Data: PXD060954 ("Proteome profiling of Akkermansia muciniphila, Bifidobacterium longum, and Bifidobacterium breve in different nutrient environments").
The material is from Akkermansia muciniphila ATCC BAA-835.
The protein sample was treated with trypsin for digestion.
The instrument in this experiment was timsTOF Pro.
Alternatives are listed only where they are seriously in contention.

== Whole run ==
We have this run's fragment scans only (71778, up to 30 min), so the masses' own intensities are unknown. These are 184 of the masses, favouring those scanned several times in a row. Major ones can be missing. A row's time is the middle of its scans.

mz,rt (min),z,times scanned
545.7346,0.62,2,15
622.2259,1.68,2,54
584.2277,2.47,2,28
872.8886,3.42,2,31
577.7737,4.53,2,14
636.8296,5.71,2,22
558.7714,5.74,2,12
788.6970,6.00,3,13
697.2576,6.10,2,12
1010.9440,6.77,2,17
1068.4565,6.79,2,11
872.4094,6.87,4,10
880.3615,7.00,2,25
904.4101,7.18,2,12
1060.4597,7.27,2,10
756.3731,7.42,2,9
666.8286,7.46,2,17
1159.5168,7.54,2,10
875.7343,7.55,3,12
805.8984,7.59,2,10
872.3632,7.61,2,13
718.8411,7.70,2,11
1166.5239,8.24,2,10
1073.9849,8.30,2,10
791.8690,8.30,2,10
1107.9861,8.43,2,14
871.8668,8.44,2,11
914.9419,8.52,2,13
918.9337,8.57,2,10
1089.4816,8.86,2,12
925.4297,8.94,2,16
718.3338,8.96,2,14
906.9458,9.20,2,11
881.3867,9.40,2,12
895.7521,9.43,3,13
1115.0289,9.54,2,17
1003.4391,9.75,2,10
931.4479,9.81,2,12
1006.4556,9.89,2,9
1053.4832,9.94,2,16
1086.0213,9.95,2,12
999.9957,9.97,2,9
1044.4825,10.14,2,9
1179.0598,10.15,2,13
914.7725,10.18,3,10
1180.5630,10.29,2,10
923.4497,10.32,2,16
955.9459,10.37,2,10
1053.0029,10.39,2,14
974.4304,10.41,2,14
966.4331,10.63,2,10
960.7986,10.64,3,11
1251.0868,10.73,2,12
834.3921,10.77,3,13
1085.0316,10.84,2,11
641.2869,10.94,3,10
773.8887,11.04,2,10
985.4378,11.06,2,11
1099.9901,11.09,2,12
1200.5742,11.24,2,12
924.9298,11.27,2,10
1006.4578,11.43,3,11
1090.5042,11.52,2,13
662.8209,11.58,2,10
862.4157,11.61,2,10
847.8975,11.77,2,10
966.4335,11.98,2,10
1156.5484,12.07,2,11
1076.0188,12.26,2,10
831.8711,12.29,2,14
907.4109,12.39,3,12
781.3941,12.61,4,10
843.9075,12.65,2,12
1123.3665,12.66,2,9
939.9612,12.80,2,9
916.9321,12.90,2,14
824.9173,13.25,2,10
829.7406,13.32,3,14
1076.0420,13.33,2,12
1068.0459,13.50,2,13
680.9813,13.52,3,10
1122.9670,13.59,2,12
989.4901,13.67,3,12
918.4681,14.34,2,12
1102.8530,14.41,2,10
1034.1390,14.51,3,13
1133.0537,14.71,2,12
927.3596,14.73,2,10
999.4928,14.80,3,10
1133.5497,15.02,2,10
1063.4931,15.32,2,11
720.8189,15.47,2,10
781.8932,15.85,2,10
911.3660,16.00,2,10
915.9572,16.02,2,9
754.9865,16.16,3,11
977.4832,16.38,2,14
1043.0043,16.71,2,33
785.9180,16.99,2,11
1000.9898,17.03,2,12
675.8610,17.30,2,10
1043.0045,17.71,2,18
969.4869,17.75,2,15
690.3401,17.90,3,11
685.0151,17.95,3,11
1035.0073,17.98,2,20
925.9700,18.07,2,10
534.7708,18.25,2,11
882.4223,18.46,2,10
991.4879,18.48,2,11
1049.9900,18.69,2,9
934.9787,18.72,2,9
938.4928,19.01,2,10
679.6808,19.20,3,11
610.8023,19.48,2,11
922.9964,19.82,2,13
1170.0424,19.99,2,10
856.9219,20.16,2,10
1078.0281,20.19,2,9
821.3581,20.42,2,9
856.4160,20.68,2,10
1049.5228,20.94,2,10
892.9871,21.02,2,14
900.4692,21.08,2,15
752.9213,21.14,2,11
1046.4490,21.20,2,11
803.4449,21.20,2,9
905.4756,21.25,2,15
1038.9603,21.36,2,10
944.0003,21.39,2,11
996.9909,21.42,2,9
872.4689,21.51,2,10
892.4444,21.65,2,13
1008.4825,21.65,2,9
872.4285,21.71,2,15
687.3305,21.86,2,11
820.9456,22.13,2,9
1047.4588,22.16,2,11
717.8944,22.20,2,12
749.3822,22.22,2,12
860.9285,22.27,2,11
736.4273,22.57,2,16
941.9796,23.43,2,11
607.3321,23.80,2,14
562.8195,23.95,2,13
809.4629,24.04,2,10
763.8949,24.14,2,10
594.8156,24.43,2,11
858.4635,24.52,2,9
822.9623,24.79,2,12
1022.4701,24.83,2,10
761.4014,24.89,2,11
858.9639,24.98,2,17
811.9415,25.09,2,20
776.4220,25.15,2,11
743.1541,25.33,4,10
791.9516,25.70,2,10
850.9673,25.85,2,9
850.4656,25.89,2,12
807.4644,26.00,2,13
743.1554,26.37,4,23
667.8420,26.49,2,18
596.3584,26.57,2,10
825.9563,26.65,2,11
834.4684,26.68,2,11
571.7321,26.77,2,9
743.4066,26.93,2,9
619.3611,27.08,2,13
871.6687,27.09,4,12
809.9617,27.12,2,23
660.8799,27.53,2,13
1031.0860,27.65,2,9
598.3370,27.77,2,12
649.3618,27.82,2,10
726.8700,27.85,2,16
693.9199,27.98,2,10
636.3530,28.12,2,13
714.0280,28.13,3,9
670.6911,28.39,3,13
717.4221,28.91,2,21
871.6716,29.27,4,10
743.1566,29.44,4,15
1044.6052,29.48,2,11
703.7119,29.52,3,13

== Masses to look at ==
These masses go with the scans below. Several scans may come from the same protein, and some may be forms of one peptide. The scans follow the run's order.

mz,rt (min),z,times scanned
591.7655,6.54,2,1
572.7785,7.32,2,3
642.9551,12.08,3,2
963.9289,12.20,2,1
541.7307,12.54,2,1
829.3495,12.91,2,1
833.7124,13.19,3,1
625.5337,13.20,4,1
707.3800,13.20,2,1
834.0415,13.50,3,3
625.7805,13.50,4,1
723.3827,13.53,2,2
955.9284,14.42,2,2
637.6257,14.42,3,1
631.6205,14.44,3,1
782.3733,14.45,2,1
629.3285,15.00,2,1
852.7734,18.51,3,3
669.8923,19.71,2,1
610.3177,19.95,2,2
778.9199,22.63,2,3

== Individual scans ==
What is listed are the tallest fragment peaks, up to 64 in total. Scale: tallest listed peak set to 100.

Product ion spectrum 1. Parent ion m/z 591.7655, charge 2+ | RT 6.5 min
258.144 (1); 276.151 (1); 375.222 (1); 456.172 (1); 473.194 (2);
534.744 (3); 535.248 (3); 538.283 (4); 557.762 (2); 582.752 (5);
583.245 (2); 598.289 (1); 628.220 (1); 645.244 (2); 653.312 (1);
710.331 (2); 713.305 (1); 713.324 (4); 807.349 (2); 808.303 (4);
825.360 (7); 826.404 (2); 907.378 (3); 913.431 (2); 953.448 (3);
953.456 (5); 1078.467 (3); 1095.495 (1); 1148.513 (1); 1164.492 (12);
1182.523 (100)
Shortlist:
1. NDKDGDYVEK	99%
Protein: Hyalurononglucosaminidase (Amuc_0052, B2ULA9)
Ions assigned: y2-H2O at 258.144, y2 at 276.151, y3 at 375.222, b4-NH3 at 456.172, b4 at 473.194, y9²⁺ at 534.744, y9²⁺ isotope at 535.248, y4 at 538.283, precursor-H2O²⁺ at 582.752, precursor-NH3²⁺ at 583.245, b6-NH3 at 628.220, b6 at 645.244, y5 at 653.312, y6 at 710.331, y7-H2O at 807.349, b7 at 808.303, y7 at 825.360, b8 at 907.378, y8 at 953.456, precursor at 1182.523

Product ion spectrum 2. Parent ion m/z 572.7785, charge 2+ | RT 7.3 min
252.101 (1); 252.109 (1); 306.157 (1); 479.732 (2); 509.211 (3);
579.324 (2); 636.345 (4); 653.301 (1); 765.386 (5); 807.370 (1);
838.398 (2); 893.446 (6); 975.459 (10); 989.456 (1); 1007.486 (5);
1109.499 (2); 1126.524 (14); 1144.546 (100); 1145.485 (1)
Shortlist:
1. HNQEGQLYR	99%
Protein: Hyalurononglucosaminidase (Amuc_0052, B2ULA9)
Ions assigned: b2 at 252.109, b4 at 509.211, y4 at 579.324, y5 at 636.345, y6 at 765.386, b7 at 807.370, y7 at 893.446, y8 at 1007.486, precursor at 1144.546

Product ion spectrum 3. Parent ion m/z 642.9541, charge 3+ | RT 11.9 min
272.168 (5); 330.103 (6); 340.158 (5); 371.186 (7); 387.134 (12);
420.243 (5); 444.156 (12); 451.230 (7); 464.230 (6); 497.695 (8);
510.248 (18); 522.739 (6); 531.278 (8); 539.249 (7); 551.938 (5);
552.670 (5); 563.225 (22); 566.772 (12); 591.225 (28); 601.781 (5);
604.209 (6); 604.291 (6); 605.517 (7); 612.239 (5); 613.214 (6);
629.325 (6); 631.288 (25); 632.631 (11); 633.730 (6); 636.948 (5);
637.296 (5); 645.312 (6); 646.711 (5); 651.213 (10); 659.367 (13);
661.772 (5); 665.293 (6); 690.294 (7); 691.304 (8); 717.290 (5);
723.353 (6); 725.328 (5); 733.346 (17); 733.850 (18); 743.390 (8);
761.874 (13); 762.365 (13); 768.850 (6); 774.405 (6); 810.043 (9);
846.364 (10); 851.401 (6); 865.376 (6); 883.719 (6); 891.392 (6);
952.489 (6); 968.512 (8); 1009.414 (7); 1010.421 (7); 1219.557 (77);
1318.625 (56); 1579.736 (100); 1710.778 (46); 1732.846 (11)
Shortlist:
1. ESMGGFVSNPM(ox)DKPEASK	99%
Protein: Hyalurononglucosaminidase (Amuc_0052, B2ULA9)
Ions assigned: b4-H2O at 387.134, b5-H2O at 444.156, y5 at 531.278, y10²⁺ at 566.772, b6-H2O at 591.225, y11-NH3²⁺ at 601.781, precursor-H2O³⁺ at 636.948, y6 at 659.367, b7-H2O at 690.294, y13²⁺ at 733.346, y13²⁺ isotope at 733.850, y14²⁺ at 761.874, y7 at 774.405, y11 at 1219.557, y12 at 1318.625, y15 at 1579.736, y16 at 1710.778

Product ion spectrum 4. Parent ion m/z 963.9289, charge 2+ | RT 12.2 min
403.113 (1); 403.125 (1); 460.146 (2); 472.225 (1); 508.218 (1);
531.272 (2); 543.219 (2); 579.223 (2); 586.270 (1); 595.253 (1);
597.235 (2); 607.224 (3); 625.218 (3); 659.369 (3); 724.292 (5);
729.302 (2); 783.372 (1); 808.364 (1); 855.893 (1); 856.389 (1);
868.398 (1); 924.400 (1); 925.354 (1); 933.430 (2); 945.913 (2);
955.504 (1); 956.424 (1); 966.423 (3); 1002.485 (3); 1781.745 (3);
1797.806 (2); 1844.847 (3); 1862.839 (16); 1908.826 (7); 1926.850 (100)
Shortlist:
1. ESM(ox)GGFVSNPMDKPEASK	90%
Protein: Hyalurononglucosaminidase (Amuc_0052, B2ULA9)
Ions assigned: b4-H2O at 403.125, b5-H2O at 460.146, y5 at 531.272, b6-H2O at 607.224, b6 at 625.218, y6 at 659.369, b7 at 724.292, y16²⁺ at 855.893, y16²⁺ isotope at 856.389, b9 at 925.354, y9 at 1002.485, y17 at 1797.806, precursor at 1926.850

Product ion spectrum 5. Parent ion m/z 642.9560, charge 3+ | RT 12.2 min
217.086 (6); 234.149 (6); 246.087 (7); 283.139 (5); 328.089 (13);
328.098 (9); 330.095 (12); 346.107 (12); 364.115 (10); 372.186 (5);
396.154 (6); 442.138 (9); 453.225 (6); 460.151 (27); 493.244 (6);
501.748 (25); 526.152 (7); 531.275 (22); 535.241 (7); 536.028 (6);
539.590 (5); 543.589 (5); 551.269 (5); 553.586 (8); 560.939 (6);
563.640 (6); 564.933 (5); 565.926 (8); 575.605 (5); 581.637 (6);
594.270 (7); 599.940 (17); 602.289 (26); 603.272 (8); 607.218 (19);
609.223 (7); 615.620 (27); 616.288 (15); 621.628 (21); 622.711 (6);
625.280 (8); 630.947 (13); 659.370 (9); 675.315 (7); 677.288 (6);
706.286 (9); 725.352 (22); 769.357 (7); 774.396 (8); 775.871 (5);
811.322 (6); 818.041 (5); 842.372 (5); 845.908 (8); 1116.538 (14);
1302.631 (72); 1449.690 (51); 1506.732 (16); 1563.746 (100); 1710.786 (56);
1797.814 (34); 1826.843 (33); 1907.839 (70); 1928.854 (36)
The same neutral mass as scan 4, at another charge and at about the same time. The peaks in common include scan 4's y5, y6 and y17.
Shortlist:
1. ESM(ox)GGFVSNPMDKPEASK	99%
Protein: Hyalurononglucosaminidase (Amuc_0052, B2ULA9)
Ions assigned: b2 at 217.086, y2 at 234.149, b3-H2O at 346.107, b3 at 364.115, y8²⁺ at 453.225, b5-H2O at 460.151, y9-NH3²⁺ at 493.244, y9²⁺ at 501.748, y5 at 531.275, y17³⁺ at 599.940, y11²⁺ at 602.289, b6-H2O at 607.218, y6 at 659.370, b7-H2O at 706.286, y13²⁺ at 725.352, y7 at 774.396, b8 at 811.322, y10 at 1116.538, y12 at 1302.631, y13 at 1449.690, y14 at 1506.732, y15 at 1563.746, y16 at 1710.786, y17 at 1797.814

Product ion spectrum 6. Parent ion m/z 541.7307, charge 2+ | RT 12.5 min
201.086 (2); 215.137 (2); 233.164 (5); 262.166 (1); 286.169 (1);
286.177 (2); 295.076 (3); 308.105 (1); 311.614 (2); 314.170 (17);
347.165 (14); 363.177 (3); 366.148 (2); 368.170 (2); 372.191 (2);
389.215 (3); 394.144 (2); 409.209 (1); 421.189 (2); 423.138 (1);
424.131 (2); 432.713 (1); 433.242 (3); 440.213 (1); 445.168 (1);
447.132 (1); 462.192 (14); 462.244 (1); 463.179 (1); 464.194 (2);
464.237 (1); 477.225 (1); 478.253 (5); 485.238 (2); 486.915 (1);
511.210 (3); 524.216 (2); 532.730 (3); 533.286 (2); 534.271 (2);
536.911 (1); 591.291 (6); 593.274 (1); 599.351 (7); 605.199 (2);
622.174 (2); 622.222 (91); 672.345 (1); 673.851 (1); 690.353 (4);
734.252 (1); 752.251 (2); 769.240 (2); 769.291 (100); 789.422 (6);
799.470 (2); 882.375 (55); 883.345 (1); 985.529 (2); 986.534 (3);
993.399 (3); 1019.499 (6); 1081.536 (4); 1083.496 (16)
Shortlist:
1. AELFC(cam)DGDR	99%
Protein: Hyalurononglucosaminidase (Amuc_0052, B2ULA9)
Ions assigned: b2 at 201.086, a3 at 286.177, int FC(cam) at 308.105, y5²⁺ at 311.614, b3 at 314.170, y3 at 347.165, int LFC(cam) at 421.189, y4-NH3 at 445.168, y4 at 462.192, precursor-H2O²⁺ at 532.730, y5-NH3 at 605.199, y5 at 622.222, y6 at 769.291, y7 at 882.375, y8-H2O at 993.399

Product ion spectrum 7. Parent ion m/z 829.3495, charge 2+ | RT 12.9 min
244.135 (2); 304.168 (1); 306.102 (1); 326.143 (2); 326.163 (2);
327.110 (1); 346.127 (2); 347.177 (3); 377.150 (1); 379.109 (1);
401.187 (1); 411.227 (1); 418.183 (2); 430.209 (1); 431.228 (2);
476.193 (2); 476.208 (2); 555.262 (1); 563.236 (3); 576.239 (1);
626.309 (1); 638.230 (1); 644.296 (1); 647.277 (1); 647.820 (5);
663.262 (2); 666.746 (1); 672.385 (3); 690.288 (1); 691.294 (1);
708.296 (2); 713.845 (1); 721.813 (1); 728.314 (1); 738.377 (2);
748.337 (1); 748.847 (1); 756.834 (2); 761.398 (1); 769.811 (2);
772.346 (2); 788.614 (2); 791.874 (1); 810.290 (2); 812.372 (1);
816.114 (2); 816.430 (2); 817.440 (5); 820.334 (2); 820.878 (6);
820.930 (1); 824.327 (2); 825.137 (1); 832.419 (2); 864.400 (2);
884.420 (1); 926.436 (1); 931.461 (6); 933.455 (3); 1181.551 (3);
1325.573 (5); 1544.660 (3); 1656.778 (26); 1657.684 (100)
Shortlist:
1. GGSMDKAELFC(cam)DGDR	60%
2. none of these	40%
Protein: Hyalurononglucosaminidase (Amuc_0052, B2ULA9), if the peptide is right
Ions assigned: b6 at 576.239, b7 at 647.277, precursor-H2O²⁺ at 820.334, y11 at 1325.573, precursor at 1657.684

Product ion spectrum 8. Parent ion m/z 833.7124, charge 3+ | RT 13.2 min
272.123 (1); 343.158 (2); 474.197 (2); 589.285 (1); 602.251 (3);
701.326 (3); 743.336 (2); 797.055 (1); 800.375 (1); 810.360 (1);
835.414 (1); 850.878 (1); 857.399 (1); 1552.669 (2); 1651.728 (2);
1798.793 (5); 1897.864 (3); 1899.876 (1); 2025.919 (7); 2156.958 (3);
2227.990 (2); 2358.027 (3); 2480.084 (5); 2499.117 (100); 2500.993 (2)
Shortlist:
1. AAEAMQVFVNHNSDQGPNGHGYR	90%
Protein: Hyalurononglucosaminidase (Amuc_0052, B2ULA9)
Ions assigned: b3 at 272.123, b4 at 343.158, b5 at 474.197, y5 at 589.285, b6 at 602.251, b7 at 701.326, y20³⁺ at 743.336, y7 at 800.375, y8 at 857.399, y14 at 1552.669, y15 at 1651.728, y16 at 1798.793, y17 at 1897.864, y18 at 2025.919, y19 at 2156.958, y20 at 2227.990, precursor at 2499.117

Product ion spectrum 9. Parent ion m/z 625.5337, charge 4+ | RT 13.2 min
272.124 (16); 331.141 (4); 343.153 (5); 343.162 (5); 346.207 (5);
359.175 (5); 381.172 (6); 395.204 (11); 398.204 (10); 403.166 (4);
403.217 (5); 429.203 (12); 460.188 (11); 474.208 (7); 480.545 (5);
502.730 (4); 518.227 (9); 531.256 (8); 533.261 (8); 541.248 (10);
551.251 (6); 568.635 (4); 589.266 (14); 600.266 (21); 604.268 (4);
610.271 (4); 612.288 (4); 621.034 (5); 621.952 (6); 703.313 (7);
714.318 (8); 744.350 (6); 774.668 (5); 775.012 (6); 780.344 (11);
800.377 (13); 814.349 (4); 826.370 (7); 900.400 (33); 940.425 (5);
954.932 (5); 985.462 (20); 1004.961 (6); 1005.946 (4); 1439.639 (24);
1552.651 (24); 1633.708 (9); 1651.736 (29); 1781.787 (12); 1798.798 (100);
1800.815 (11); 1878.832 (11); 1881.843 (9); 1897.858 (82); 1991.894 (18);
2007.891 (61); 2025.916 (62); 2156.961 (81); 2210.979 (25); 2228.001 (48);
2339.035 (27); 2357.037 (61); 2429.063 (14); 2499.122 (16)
Same neutral mass as scan 8, at another charge and at about the same time. Recurring here: that scan's y7, y14, y15, y16, y17, y18, y19 and y20.
Shortlist:
1. AAEAMQVFVNHNSDQGPNGHGYR	99%
Protein: Hyalurononglucosaminidase (Amuc_0052, B2ULA9)
Ions assigned: b3 at 272.124, int AMQ at 331.141, b4 at 343.162, int MQV at 359.175, y3 at 395.204, int AEAM at 403.166, y8²⁺ at 429.203, int EAMQ at 460.188, b5 at 474.208, y14³⁺ at 518.227, y15³⁺ at 551.251, y16³⁺ at 600.266, precursor-H2O⁴⁺ at 621.034, y7 at 800.377, y15²⁺ at 826.370, y17-H2O²⁺ at 940.425, y9 at 985.462, y18-NH3²⁺ at 1004.961, y14 at 1552.651, y15-H2O at 1633.708, y15 at 1651.736, y16-NH3 at 1781.787, y16 at 1798.798, y17 at 1897.858, y18-H2O at 2007.891, y18 at 2025.916, y19 at 2156.961, y20-NH3 at 2210.979, y20 at 2228.001, y21-H2O at 2339.035, y21 at 2357.037, precursor at 2499.122

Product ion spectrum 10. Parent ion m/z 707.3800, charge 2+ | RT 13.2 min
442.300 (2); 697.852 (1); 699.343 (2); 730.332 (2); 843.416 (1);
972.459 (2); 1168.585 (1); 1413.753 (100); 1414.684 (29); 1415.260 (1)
Shortlist:
1. REESVEIEPVVK	90%
Protein: Hyalurononglucosaminidase (Amuc_0052, B2ULA9)
Ions assigned: y4 at 442.300, b6 at 730.332, b7 at 843.416, b8 at 972.459, b10 at 1168.585, precursor at 1413.753

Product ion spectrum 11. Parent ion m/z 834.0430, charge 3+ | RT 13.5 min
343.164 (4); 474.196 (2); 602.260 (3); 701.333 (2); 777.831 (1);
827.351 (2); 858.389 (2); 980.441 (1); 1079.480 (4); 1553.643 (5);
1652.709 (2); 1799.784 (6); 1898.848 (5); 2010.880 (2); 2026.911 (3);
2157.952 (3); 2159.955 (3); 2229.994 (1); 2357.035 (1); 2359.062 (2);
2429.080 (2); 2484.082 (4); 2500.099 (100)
Relative to scan 8, the neutral mass is about 0.99 Da heavier. Shared peaks include that scan's b4, b5, b6 and b7. Moved by the same mass: that scan's y8 to 858.389, y14 to 1553.643, y15 to 1652.709, y16 to 1799.784, y17 to 1898.848.
Shortlist:
1. AAEAMQVFVNHNSDQGPN(deam)GHGYR	75%
2. none of these	25%
Protein: Hyalurononglucosaminidase (Amuc_0052, B2ULA9), if the peptide is right
Ions assigned: b4 at 343.164, b5 at 474.196, b6 at 602.260, b7 at 701.333, y8 at 858.389, y19²⁺ at 1079.480, y14 at 1553.643, y15 at 1652.709, y16 at 1799.784, y17 at 1898.848, y18 at 2026.911, y19 at 2157.952, y22 at 2429.080, precursor at 2500.099

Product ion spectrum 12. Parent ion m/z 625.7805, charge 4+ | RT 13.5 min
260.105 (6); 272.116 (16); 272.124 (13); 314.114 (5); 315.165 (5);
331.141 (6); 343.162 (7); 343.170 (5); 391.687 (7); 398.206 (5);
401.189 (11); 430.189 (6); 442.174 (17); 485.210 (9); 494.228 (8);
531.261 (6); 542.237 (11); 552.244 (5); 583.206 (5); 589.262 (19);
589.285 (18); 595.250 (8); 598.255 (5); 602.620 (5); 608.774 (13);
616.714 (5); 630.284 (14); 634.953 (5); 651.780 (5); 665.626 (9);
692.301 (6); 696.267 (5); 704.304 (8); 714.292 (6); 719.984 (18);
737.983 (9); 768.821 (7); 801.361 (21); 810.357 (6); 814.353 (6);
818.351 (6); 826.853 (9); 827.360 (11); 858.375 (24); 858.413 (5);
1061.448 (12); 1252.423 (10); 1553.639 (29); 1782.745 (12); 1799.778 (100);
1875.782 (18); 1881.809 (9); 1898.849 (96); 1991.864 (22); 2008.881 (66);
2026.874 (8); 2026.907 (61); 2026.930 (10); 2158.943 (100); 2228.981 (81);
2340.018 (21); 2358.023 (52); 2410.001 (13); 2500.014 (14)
Against scan 8, this peptide measures about 0.98 Da heavier. Recurring here: scan 8's b3, b4 and y5. Shifted by that mass: scan 8's y7 to 801.361, y8 to 858.375, y14 to 1553.639, y16 to 1799.778, y17 to 1898.849.
Shortlist:
1. AAEAMQVFVNHNSDQGPN(deam)GHGYR	99%
Protein: Hyalurononglucosaminidase (Amuc_0052, B2ULA9)
Ions assigned: int MQ at 260.105, b3 at 272.124, a4 at 315.165, int AMQ at 331.141, b4 at 343.162, y7²⁺ at 401.189, y9-NH3²⁺ at 485.210, y10-H2O²⁺ at 542.237, y5 at 589.285, y12²⁺ at 651.780, y6 at 704.304, y19³⁺ at 719.984, y14-NH3²⁺ at 768.821, y7 at 801.361, y22³⁺ at 810.357, y15-NH3²⁺ at 818.351, y15²⁺ at 826.853, y15²⁺ isotope at 827.360, y8 at 858.375, y14 at 1553.639, y16-NH3 at 1782.745, y16 at 1799.778, y17-NH3 at 1881.809, y17 at 1898.849, y18-H2O at 2008.881, y18 at 2026.907, y20 at 2228.981, y21-H2O at 2340.018, y21 at 2358.023

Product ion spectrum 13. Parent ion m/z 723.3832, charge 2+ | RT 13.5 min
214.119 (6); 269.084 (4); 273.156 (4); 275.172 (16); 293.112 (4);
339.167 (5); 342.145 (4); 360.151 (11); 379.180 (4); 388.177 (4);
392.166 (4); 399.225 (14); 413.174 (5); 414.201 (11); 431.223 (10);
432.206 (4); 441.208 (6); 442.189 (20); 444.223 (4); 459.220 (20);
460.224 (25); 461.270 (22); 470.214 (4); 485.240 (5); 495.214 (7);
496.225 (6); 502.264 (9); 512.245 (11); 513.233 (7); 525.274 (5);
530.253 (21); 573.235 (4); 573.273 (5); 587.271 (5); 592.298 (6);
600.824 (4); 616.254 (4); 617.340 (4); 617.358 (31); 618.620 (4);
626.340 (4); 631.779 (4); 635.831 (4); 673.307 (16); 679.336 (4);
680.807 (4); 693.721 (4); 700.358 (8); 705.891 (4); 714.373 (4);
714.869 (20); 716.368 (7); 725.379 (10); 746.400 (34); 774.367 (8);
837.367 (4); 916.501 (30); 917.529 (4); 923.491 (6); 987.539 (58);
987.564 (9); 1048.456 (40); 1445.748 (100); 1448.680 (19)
Shortlist:
1. ASSNVAGLEGVSVQK	99%
Protein: Hyalurononglucosaminidase (Amuc_0052, B2ULA9)
Ions assigned: y2 at 275.172, b4-H2O at 342.145, b4 at 360.151, int SSNV at 388.177, a5 at 431.223, b5-H2O at 441.208, b5-NH3 at 442.189, b5 at 459.220, y4 at 461.270, b6-H2O at 512.245, b6-NH3 at 513.233, b6 at 530.253, b7 at 587.271, y12²⁺ at 600.824, y6 at 617.358, y13-NH3²⁺ at 635.831, y14-NH3²⁺ at 679.336, b8 at 700.358, precursor-H2O²⁺ at 714.373, precursor-NH3²⁺ at 714.869, y7 at 746.400, y9 at 916.501, y10 at 987.539, precursor at 1445.748

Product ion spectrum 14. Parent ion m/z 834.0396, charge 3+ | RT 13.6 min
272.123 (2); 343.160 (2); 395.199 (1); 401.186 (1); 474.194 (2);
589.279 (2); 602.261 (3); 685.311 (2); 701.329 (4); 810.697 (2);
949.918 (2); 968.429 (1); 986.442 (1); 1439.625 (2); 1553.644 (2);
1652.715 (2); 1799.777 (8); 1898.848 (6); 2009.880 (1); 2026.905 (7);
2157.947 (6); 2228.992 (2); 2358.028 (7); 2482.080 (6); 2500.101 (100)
Same neutral mass as scan 12, in a different charge state and at about the same time. The peaks in common include that scan's y5, y7²⁺, y14, y16, y17, y18, y20 and y21.
Shortlist:
1. AAEAMQVFVNHNSDQGPN(deam)GHGYR	95%
Protein: Hyalurononglucosaminidase (Amuc_0052, B2ULA9)
Ions assigned: b3 at 272.123, b4 at 343.160, y3 at 395.199, y7²⁺ at 401.186, b5 at 474.194, y5 at 589.279, b6 at 602.261, b7 at 701.329, y17²⁺ at 949.918, y9 at 986.442, y14 at 1553.644, y15 at 1652.715, y16 at 1799.777, y17 at 1898.848, y18-NH3 at 2009.880, y18 at 2026.905, y19 at 2157.947, y20 at 2228.992, y21 at 2358.028, precursor at 2500.101

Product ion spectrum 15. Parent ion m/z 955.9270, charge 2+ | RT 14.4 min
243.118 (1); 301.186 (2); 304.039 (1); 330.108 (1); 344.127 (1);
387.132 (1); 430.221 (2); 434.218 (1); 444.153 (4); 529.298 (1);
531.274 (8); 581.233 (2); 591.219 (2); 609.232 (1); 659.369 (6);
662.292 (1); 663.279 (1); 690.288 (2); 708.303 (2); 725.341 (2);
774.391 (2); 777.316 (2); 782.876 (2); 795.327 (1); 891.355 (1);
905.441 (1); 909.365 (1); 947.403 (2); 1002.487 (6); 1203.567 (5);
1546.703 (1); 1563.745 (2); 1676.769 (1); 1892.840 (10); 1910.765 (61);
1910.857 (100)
Against scan 3, this peptide measures about 16.00 Da lighter. The peaks in common include scan 3's y5, y6 and y7. Moved by the same mass, divided by the ion's charge: scan 3's y11 to 1203.567, y13²⁺ to 725.341, y15 to 1563.745.
Shortlist:
1. ESMGGFVSNPMDKPEASK	90%
Protein: Hyalurononglucosaminidase (Amuc_0052, B2ULA9)
Ions assigned: b3-H2O at 330.108, int PMD at 344.127, b4-H2O at 387.132, y4 at 434.218, b5-H2O at 444.153, y5 at 531.274, a6 at 581.233, b6-H2O at 591.219, b6 at 609.232, y6 at 659.369, b7-H2O at 690.288, b7 at 708.303, y13²⁺ at 725.341, y7 at 774.391, b8-H2O at 777.316, b8 at 795.327, b9-H2O at 891.355, y8 at 905.441, b9 at 909.365, precursor-NH3²⁺ at 947.403, y9 at 1002.487, y11 at 1203.567, y15-NH3 at 1546.703, y15 at 1563.745, y16-H2O at 1676.769, precursor at 1910.857

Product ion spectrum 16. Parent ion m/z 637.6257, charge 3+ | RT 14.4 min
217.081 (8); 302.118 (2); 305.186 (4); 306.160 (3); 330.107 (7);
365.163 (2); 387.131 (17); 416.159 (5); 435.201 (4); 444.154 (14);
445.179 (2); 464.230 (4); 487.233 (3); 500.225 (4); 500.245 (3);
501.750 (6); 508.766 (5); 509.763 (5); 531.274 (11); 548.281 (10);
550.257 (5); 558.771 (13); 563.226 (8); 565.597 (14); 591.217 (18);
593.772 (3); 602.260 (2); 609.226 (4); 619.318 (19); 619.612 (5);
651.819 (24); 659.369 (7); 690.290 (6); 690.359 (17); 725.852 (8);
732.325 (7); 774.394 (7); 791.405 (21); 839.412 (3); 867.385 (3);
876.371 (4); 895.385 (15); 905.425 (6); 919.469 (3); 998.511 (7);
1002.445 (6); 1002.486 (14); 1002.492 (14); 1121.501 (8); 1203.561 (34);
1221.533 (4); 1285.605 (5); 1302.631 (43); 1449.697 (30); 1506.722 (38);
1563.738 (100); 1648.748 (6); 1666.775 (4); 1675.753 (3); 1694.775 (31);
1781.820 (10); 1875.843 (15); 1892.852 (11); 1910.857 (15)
The same neutral mass as scan 15, at another charge and at about the same time. The peaks in common include scan 15's b6, y5, y6, y7, y8, y9, y11 and y15.
Shortlist:
1. ESMGGFVSNPMDKPEASK	99%
Protein: Hyalurononglucosaminidase (Amuc_0052, B2ULA9)
Ions assigned: b2 at 217.081, y3 at 305.186, b3-H2O at 330.107, b4-H2O at 387.131, b5-H2O at 444.154, y9²⁺ at 501.750, y5 at 531.274, y10-NH3²⁺ at 550.257, y10²⁺ at 558.771, y16³⁺ at 565.597, b6-H2O at 591.217, y11-NH3²⁺ at 593.772, b6 at 609.226, y12²⁺ at 651.819, y6 at 659.369, b7-H2O at 690.290, y7 at 774.394, y8 at 905.425, y9 at 1002.492, y11 at 1203.561, y12-NH3 at 1285.605, y12 at 1302.631, y13 at 1449.697, y14 at 1506.722, y15 at 1563.738, y16 at 1694.775, y17 at 1781.820, precursor at 1910.857

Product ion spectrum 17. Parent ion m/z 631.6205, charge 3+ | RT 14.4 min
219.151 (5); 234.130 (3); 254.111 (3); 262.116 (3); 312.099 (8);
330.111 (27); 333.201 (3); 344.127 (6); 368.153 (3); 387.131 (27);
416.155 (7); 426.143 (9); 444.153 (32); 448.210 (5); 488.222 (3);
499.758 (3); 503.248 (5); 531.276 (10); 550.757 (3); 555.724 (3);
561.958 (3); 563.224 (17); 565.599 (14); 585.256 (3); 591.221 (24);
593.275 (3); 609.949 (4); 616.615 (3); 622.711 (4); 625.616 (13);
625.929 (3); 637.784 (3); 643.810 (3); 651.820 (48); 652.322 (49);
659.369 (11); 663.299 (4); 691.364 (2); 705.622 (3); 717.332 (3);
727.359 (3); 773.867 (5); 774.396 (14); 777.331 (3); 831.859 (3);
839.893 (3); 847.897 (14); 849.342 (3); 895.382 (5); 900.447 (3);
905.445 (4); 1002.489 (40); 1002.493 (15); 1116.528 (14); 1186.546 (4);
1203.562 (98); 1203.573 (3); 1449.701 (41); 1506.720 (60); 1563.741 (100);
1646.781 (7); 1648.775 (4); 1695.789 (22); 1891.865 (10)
Against scan 15, the neutral mass is about 18.00 Da lighter. Shared peaks include that scan's y5, y6, y7, y8, y9, y11 and y15. Shifted by that mass: scan 15's b6 to 591.221.
Shortlist:
1. (pyro)-ESMGGFVSNPMDKPEASK	75%
2. none of these	25%
Protein: Hyalurononglucosaminidase (Amuc_0052, B2ULA9), if the peptide is right
Ions assigned: int GGF at 262.116, b3-H2O at 312.099, b3 at 330.111, int PMD at 344.127, b4 at 387.131, b5-H2O at 426.143, b5 at 444.153, y5 at 531.276, a6 at 563.224, y16³⁺ at 565.599, b6 at 591.221, y11-H2O²⁺ at 593.275, precursor-H2O³⁺ at 625.616, y12²⁺ at 651.820, y12²⁺ isotope at 652.322, y6 at 659.369, y15-NH3²⁺ at 773.867, y7 at 774.396, y16²⁺ at 847.897, y8 at 905.445, y9 at 1002.493, y10 at 1116.528, y11-NH3 at 1186.546, y11 at 1203.573, y13 at 1449.701, y14 at 1506.720, y15 at 1563.741

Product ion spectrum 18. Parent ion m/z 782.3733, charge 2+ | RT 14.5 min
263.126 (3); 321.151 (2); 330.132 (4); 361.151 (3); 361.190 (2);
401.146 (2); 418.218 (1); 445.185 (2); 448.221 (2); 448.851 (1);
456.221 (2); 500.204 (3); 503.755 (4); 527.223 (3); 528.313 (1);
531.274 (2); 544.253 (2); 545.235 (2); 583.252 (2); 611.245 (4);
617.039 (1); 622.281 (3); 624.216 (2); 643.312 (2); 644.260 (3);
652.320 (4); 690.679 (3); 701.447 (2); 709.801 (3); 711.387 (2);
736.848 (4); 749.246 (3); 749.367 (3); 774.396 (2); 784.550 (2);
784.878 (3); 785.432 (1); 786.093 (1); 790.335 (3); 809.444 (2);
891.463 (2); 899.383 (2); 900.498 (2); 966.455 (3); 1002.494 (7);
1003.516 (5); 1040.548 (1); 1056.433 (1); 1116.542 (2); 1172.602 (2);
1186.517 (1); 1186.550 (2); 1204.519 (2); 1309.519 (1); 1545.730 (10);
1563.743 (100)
Compared with scan 15, the neutral mass is about 347.11 Da lighter. Recurring here: that scan's y5, y7 and y9. Moved by the same mass: scan 15's b7 to 361.190 (b4 here), b8 to 448.221 (b5 here).
Shortlist:
1. GGFVSNPMDKPEASK	85%
2. none of these	15%
Protein: Hyalurononglucosaminidase (Amuc_0052, B2ULA9)
Ions assigned: b4 at 361.190, b5 at 448.221, y5 at 531.274, b6-H2O at 544.253, b6-NH3 at 545.235, y12-NH3²⁺ at 643.312, y7 at 774.396, y9 at 1002.494, y10 at 1116.542, y11-NH3 at 1186.550, precursor at 1563.743

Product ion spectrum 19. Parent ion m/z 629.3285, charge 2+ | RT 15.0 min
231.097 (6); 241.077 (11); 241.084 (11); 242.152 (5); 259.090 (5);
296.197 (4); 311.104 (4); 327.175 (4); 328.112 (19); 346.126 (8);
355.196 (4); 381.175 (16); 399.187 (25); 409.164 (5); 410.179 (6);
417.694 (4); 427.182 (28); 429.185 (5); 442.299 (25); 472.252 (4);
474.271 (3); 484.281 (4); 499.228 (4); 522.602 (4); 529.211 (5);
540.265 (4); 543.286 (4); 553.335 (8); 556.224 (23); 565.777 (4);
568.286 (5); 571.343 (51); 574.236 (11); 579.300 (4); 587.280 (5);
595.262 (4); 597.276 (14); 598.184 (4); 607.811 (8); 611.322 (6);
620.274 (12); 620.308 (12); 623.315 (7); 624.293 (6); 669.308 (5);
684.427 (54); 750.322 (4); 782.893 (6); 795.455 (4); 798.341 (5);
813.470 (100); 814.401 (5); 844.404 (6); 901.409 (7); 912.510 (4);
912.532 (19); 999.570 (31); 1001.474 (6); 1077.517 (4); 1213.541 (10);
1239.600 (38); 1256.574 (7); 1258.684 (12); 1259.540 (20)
Shortlist:
1. EESVEIEPVVK	99%
Protein: Hyalurononglucosaminidase (Amuc_0052, B2ULA9)
Ions assigned: a2 at 231.097, b2-H2O at 241.084, b2 at 259.090, int PVV at 296.197, b3-H2O at 328.112, b3 at 346.126, b4-H2O at 427.182, y4 at 442.299, y5-H2O at 553.335, b5-H2O at 556.224, y5 at 571.343, b5 at 574.236, b6-H2O at 669.308, y6 at 684.427, y7-H2O at 795.455, b7-H2O at 798.341, y7 at 813.470, y8 at 912.532, y9 at 999.570

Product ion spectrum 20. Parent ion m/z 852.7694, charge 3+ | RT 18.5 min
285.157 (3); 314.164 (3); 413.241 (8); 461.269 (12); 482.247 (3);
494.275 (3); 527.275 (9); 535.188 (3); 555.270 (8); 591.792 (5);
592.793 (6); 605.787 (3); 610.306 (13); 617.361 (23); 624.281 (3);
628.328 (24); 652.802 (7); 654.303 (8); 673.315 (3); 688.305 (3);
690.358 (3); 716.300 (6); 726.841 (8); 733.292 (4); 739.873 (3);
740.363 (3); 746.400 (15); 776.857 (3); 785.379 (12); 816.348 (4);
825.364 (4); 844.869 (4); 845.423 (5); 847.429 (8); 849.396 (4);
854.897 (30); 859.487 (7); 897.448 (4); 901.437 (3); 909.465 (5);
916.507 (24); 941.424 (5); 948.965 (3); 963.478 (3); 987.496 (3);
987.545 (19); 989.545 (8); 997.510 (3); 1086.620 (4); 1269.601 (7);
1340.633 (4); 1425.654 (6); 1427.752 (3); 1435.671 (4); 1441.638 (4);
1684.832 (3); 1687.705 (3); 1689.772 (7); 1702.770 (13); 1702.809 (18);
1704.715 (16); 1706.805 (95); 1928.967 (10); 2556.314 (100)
Relative to scan 13, the neutral mass is about 1110.53 Da heavier. Recurring here: that scan's y4, y6, y7, y9 and y10.
Shortlist:
1. EIAVNTPPSAMASSNVAGLEGVSVQK	85%
2. none of these	15%
Protein: Hyalurononglucosaminidase (Amuc_0052, B2ULA9)
Ions assigned: int AVN at 285.157, b4 at 413.241, y4 at 461.269, y10²⁺ at 494.275, b5 at 527.275, y6 at 617.361, b6 at 628.328, y7 at 746.400, y8 at 859.487, b9 at 909.465, y9 at 916.507, b10-NH3 at 963.478, y10 at 987.545, y11 at 1086.620, b13 at 1269.601, y15-H2O at 1427.752, y20 at 1928.967

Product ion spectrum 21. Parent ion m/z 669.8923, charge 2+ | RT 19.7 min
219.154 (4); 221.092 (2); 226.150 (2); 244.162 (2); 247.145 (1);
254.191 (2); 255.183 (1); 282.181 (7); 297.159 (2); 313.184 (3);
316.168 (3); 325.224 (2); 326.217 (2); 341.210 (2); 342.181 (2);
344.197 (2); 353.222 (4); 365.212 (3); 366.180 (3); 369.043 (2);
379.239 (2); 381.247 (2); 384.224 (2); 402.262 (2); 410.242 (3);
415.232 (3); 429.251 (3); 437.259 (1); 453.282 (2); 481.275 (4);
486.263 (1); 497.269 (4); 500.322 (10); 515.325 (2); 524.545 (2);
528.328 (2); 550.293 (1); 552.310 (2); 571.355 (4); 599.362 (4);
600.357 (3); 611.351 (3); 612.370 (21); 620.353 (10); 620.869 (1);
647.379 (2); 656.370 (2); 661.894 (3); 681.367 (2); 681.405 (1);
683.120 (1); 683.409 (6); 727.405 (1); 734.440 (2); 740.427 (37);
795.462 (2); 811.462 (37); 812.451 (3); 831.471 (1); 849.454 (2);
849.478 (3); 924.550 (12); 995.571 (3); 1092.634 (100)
Shortlist:
1. VFPAIAGAPALSPK	99%
Protein: Hyalurononglucosaminidase (Amuc_0052, B2ULA9)
Ions assigned: a2 at 219.154, y2 at 244.162, b2 at 247.145, int PAI at 282.181, y3-H2O at 313.184, b3 at 344.197, b4 at 415.232, int FPAI at 429.251, int PAIAGA at 481.275, a5 at 500.322, y5 at 515.325, b5 at 528.328, a6 at 571.355, b6 at 599.362, y13-H2O²⁺ at 611.351, y6 at 612.370, y13²⁺ at 620.353, b7 at 656.370, y7 at 683.409, b8 at 727.405, y8 at 740.427, y9 at 811.462, y10 at 924.550, y11 at 995.571, y12 at 1092.634

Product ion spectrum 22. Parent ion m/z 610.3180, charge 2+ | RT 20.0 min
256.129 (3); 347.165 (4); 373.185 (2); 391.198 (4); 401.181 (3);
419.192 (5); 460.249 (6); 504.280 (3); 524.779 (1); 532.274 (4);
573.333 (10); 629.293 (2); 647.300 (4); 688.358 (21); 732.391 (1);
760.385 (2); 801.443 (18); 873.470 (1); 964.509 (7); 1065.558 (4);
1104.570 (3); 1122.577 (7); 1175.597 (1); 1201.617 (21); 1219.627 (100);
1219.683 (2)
Shortlist:
1. PGTYLDILGDR	99%
Protein: Hyalurononglucosaminidase (Amuc_0052, B2ULA9)
Ions assigned: b3 at 256.129, y3 at 347.165, a4 at 391.198, b4-H2O at 401.181, b4 at 419.192, y4 at 460.249, a5 at 504.280, b5 at 532.274, y5 at 573.333, b6-H2O at 629.293, b6 at 647.300, y6 at 688.358, a7 at 732.391, b7 at 760.385, y7 at 801.443, b8 at 873.470, y8 at 964.509, y9 at 1065.558, y10-H2O at 1104.570, y10 at 1122.577, precursor at 1219.627

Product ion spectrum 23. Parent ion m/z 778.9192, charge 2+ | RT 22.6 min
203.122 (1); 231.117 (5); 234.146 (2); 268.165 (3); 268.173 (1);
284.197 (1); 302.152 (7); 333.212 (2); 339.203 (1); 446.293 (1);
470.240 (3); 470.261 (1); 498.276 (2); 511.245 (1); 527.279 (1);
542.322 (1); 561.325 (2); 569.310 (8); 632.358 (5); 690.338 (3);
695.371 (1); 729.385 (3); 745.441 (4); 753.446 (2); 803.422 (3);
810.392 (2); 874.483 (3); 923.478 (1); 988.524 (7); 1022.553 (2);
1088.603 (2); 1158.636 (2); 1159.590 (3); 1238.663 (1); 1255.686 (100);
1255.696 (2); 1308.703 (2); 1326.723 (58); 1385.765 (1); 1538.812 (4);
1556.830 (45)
Shortlist:
1. VMAPAVNELADIVSK	99%
Protein: Hyalurononglucosaminidase (Amuc_0052, B2ULA9)
Ions assigned: a2 at 203.122, b2 at 231.117, y2 at 234.146, int PAV at 268.165, b3 at 302.152, y3 at 333.212, int APAV at 339.203, y4 at 446.293, b5 at 470.240, int PAVNE at 511.245, y5 at 561.325, b6 at 569.310, y6 at 632.358, y14²⁺ at 729.385, y7 at 745.441, y8 at 874.483, y9 at 988.524, y11 at 1158.636, y12-NH3 at 1238.663, y12 at 1255.686, y13-H2O at 1308.703, y13 at 1326.723, precursor at 1556.830
Likely also present: VAILDGAILSADEIR, 2+, precursor 778.44. Ions: b3 at 284.197, y6 at 690.338, b8 at 753.446, y7 at 803.422, y11 at 1159.590, y13 at 1385.765

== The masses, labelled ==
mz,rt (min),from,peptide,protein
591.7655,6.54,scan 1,NDKDGDYVEK,Hyalurononglucosaminidase (B2ULA9)
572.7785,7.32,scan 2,HNQEGQLYR,Hyalurononglucosaminidase (B2ULA9)
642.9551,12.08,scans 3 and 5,ESM(ox)GGFVSNPMDKPEASK,Hyalurononglucosaminidase (B2ULA9)
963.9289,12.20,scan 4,ESM(ox)GGFVSNPMDKPEASK,Hyalurononglucosaminidase (B2ULA9)
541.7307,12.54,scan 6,AELFC(cam)DGDR,Hyalurononglucosaminidase (B2ULA9)
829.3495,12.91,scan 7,GGSMDKAELFC(cam)DGDR (uncertain),"Hyalurononglucosaminidase (B2ULA9), if the peptide is right"
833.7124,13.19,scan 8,AAEAMQVFVNHNSDQGPNGHGYR,Hyalurononglucosaminidase (B2ULA9)
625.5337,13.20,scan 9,AAEAMQVFVNHNSDQGPNGHGYR,Hyalurononglucosaminidase (B2ULA9)
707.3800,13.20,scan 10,REESVEIEPVVK,Hyalurononglucosaminidase (B2ULA9)
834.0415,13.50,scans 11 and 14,AAEAMQVFVNHNSDQGPN(deam)GHGYR,Hyalurononglucosaminidase (B2ULA9)
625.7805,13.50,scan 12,AAEAMQVFVNHNSDQGPN(deam)GHGYR,Hyalurononglucosaminidase (B2ULA9)
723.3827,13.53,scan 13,ASSNVAGLEGVSVQK,Hyalurononglucosaminidase (B2ULA9)
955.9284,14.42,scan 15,ESMGGFVSNPMDKPEASK,Hyalurononglucosaminidase (B2ULA9)
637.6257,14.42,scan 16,ESMGGFVSNPMDKPEASK,Hyalurononglucosaminidase (B2ULA9)
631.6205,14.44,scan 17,(pyro)-ESMGGFVSNPMDKPEASK (uncertain),"Hyalurononglucosaminidase (B2ULA9), if the peptide is right"
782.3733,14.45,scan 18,GGFVSNPMDKPEASK,Hyalurononglucosaminidase (B2ULA9)
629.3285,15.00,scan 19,EESVEIEPVVK,Hyalurononglucosaminidase (B2ULA9)
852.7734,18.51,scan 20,EIAVNTPPSAMASSNVAGLEGVSVQK,Hyalurononglucosaminidase (B2ULA9)
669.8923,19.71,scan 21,VFPAIAGAPALSPK,Hyalurononglucosaminidase (B2ULA9)
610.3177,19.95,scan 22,PGTYLDILGDR,Hyalurononglucosaminidase (B2ULA9)
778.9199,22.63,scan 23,VMAPAVNELADIVSK,Hyalurononglucosaminidase (B2ULA9)

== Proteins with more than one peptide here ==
- Scans 1, 2, 3, 4, 5, 6, 8, 9, 10, 12, 13, 14, 15, 16, 18, 19, 20, 21, 22 and 23: 13 peptides of Hyalurononglucosaminidase (Amuc_0052, B2ULA9). These scans cover residues 289-299, 365-382, 415-449, 545-553, 562-576, 578-591, 602-610, 646-655 and 714-739 of its 953 residues. Scans 7, 11 and 17 may belong here too.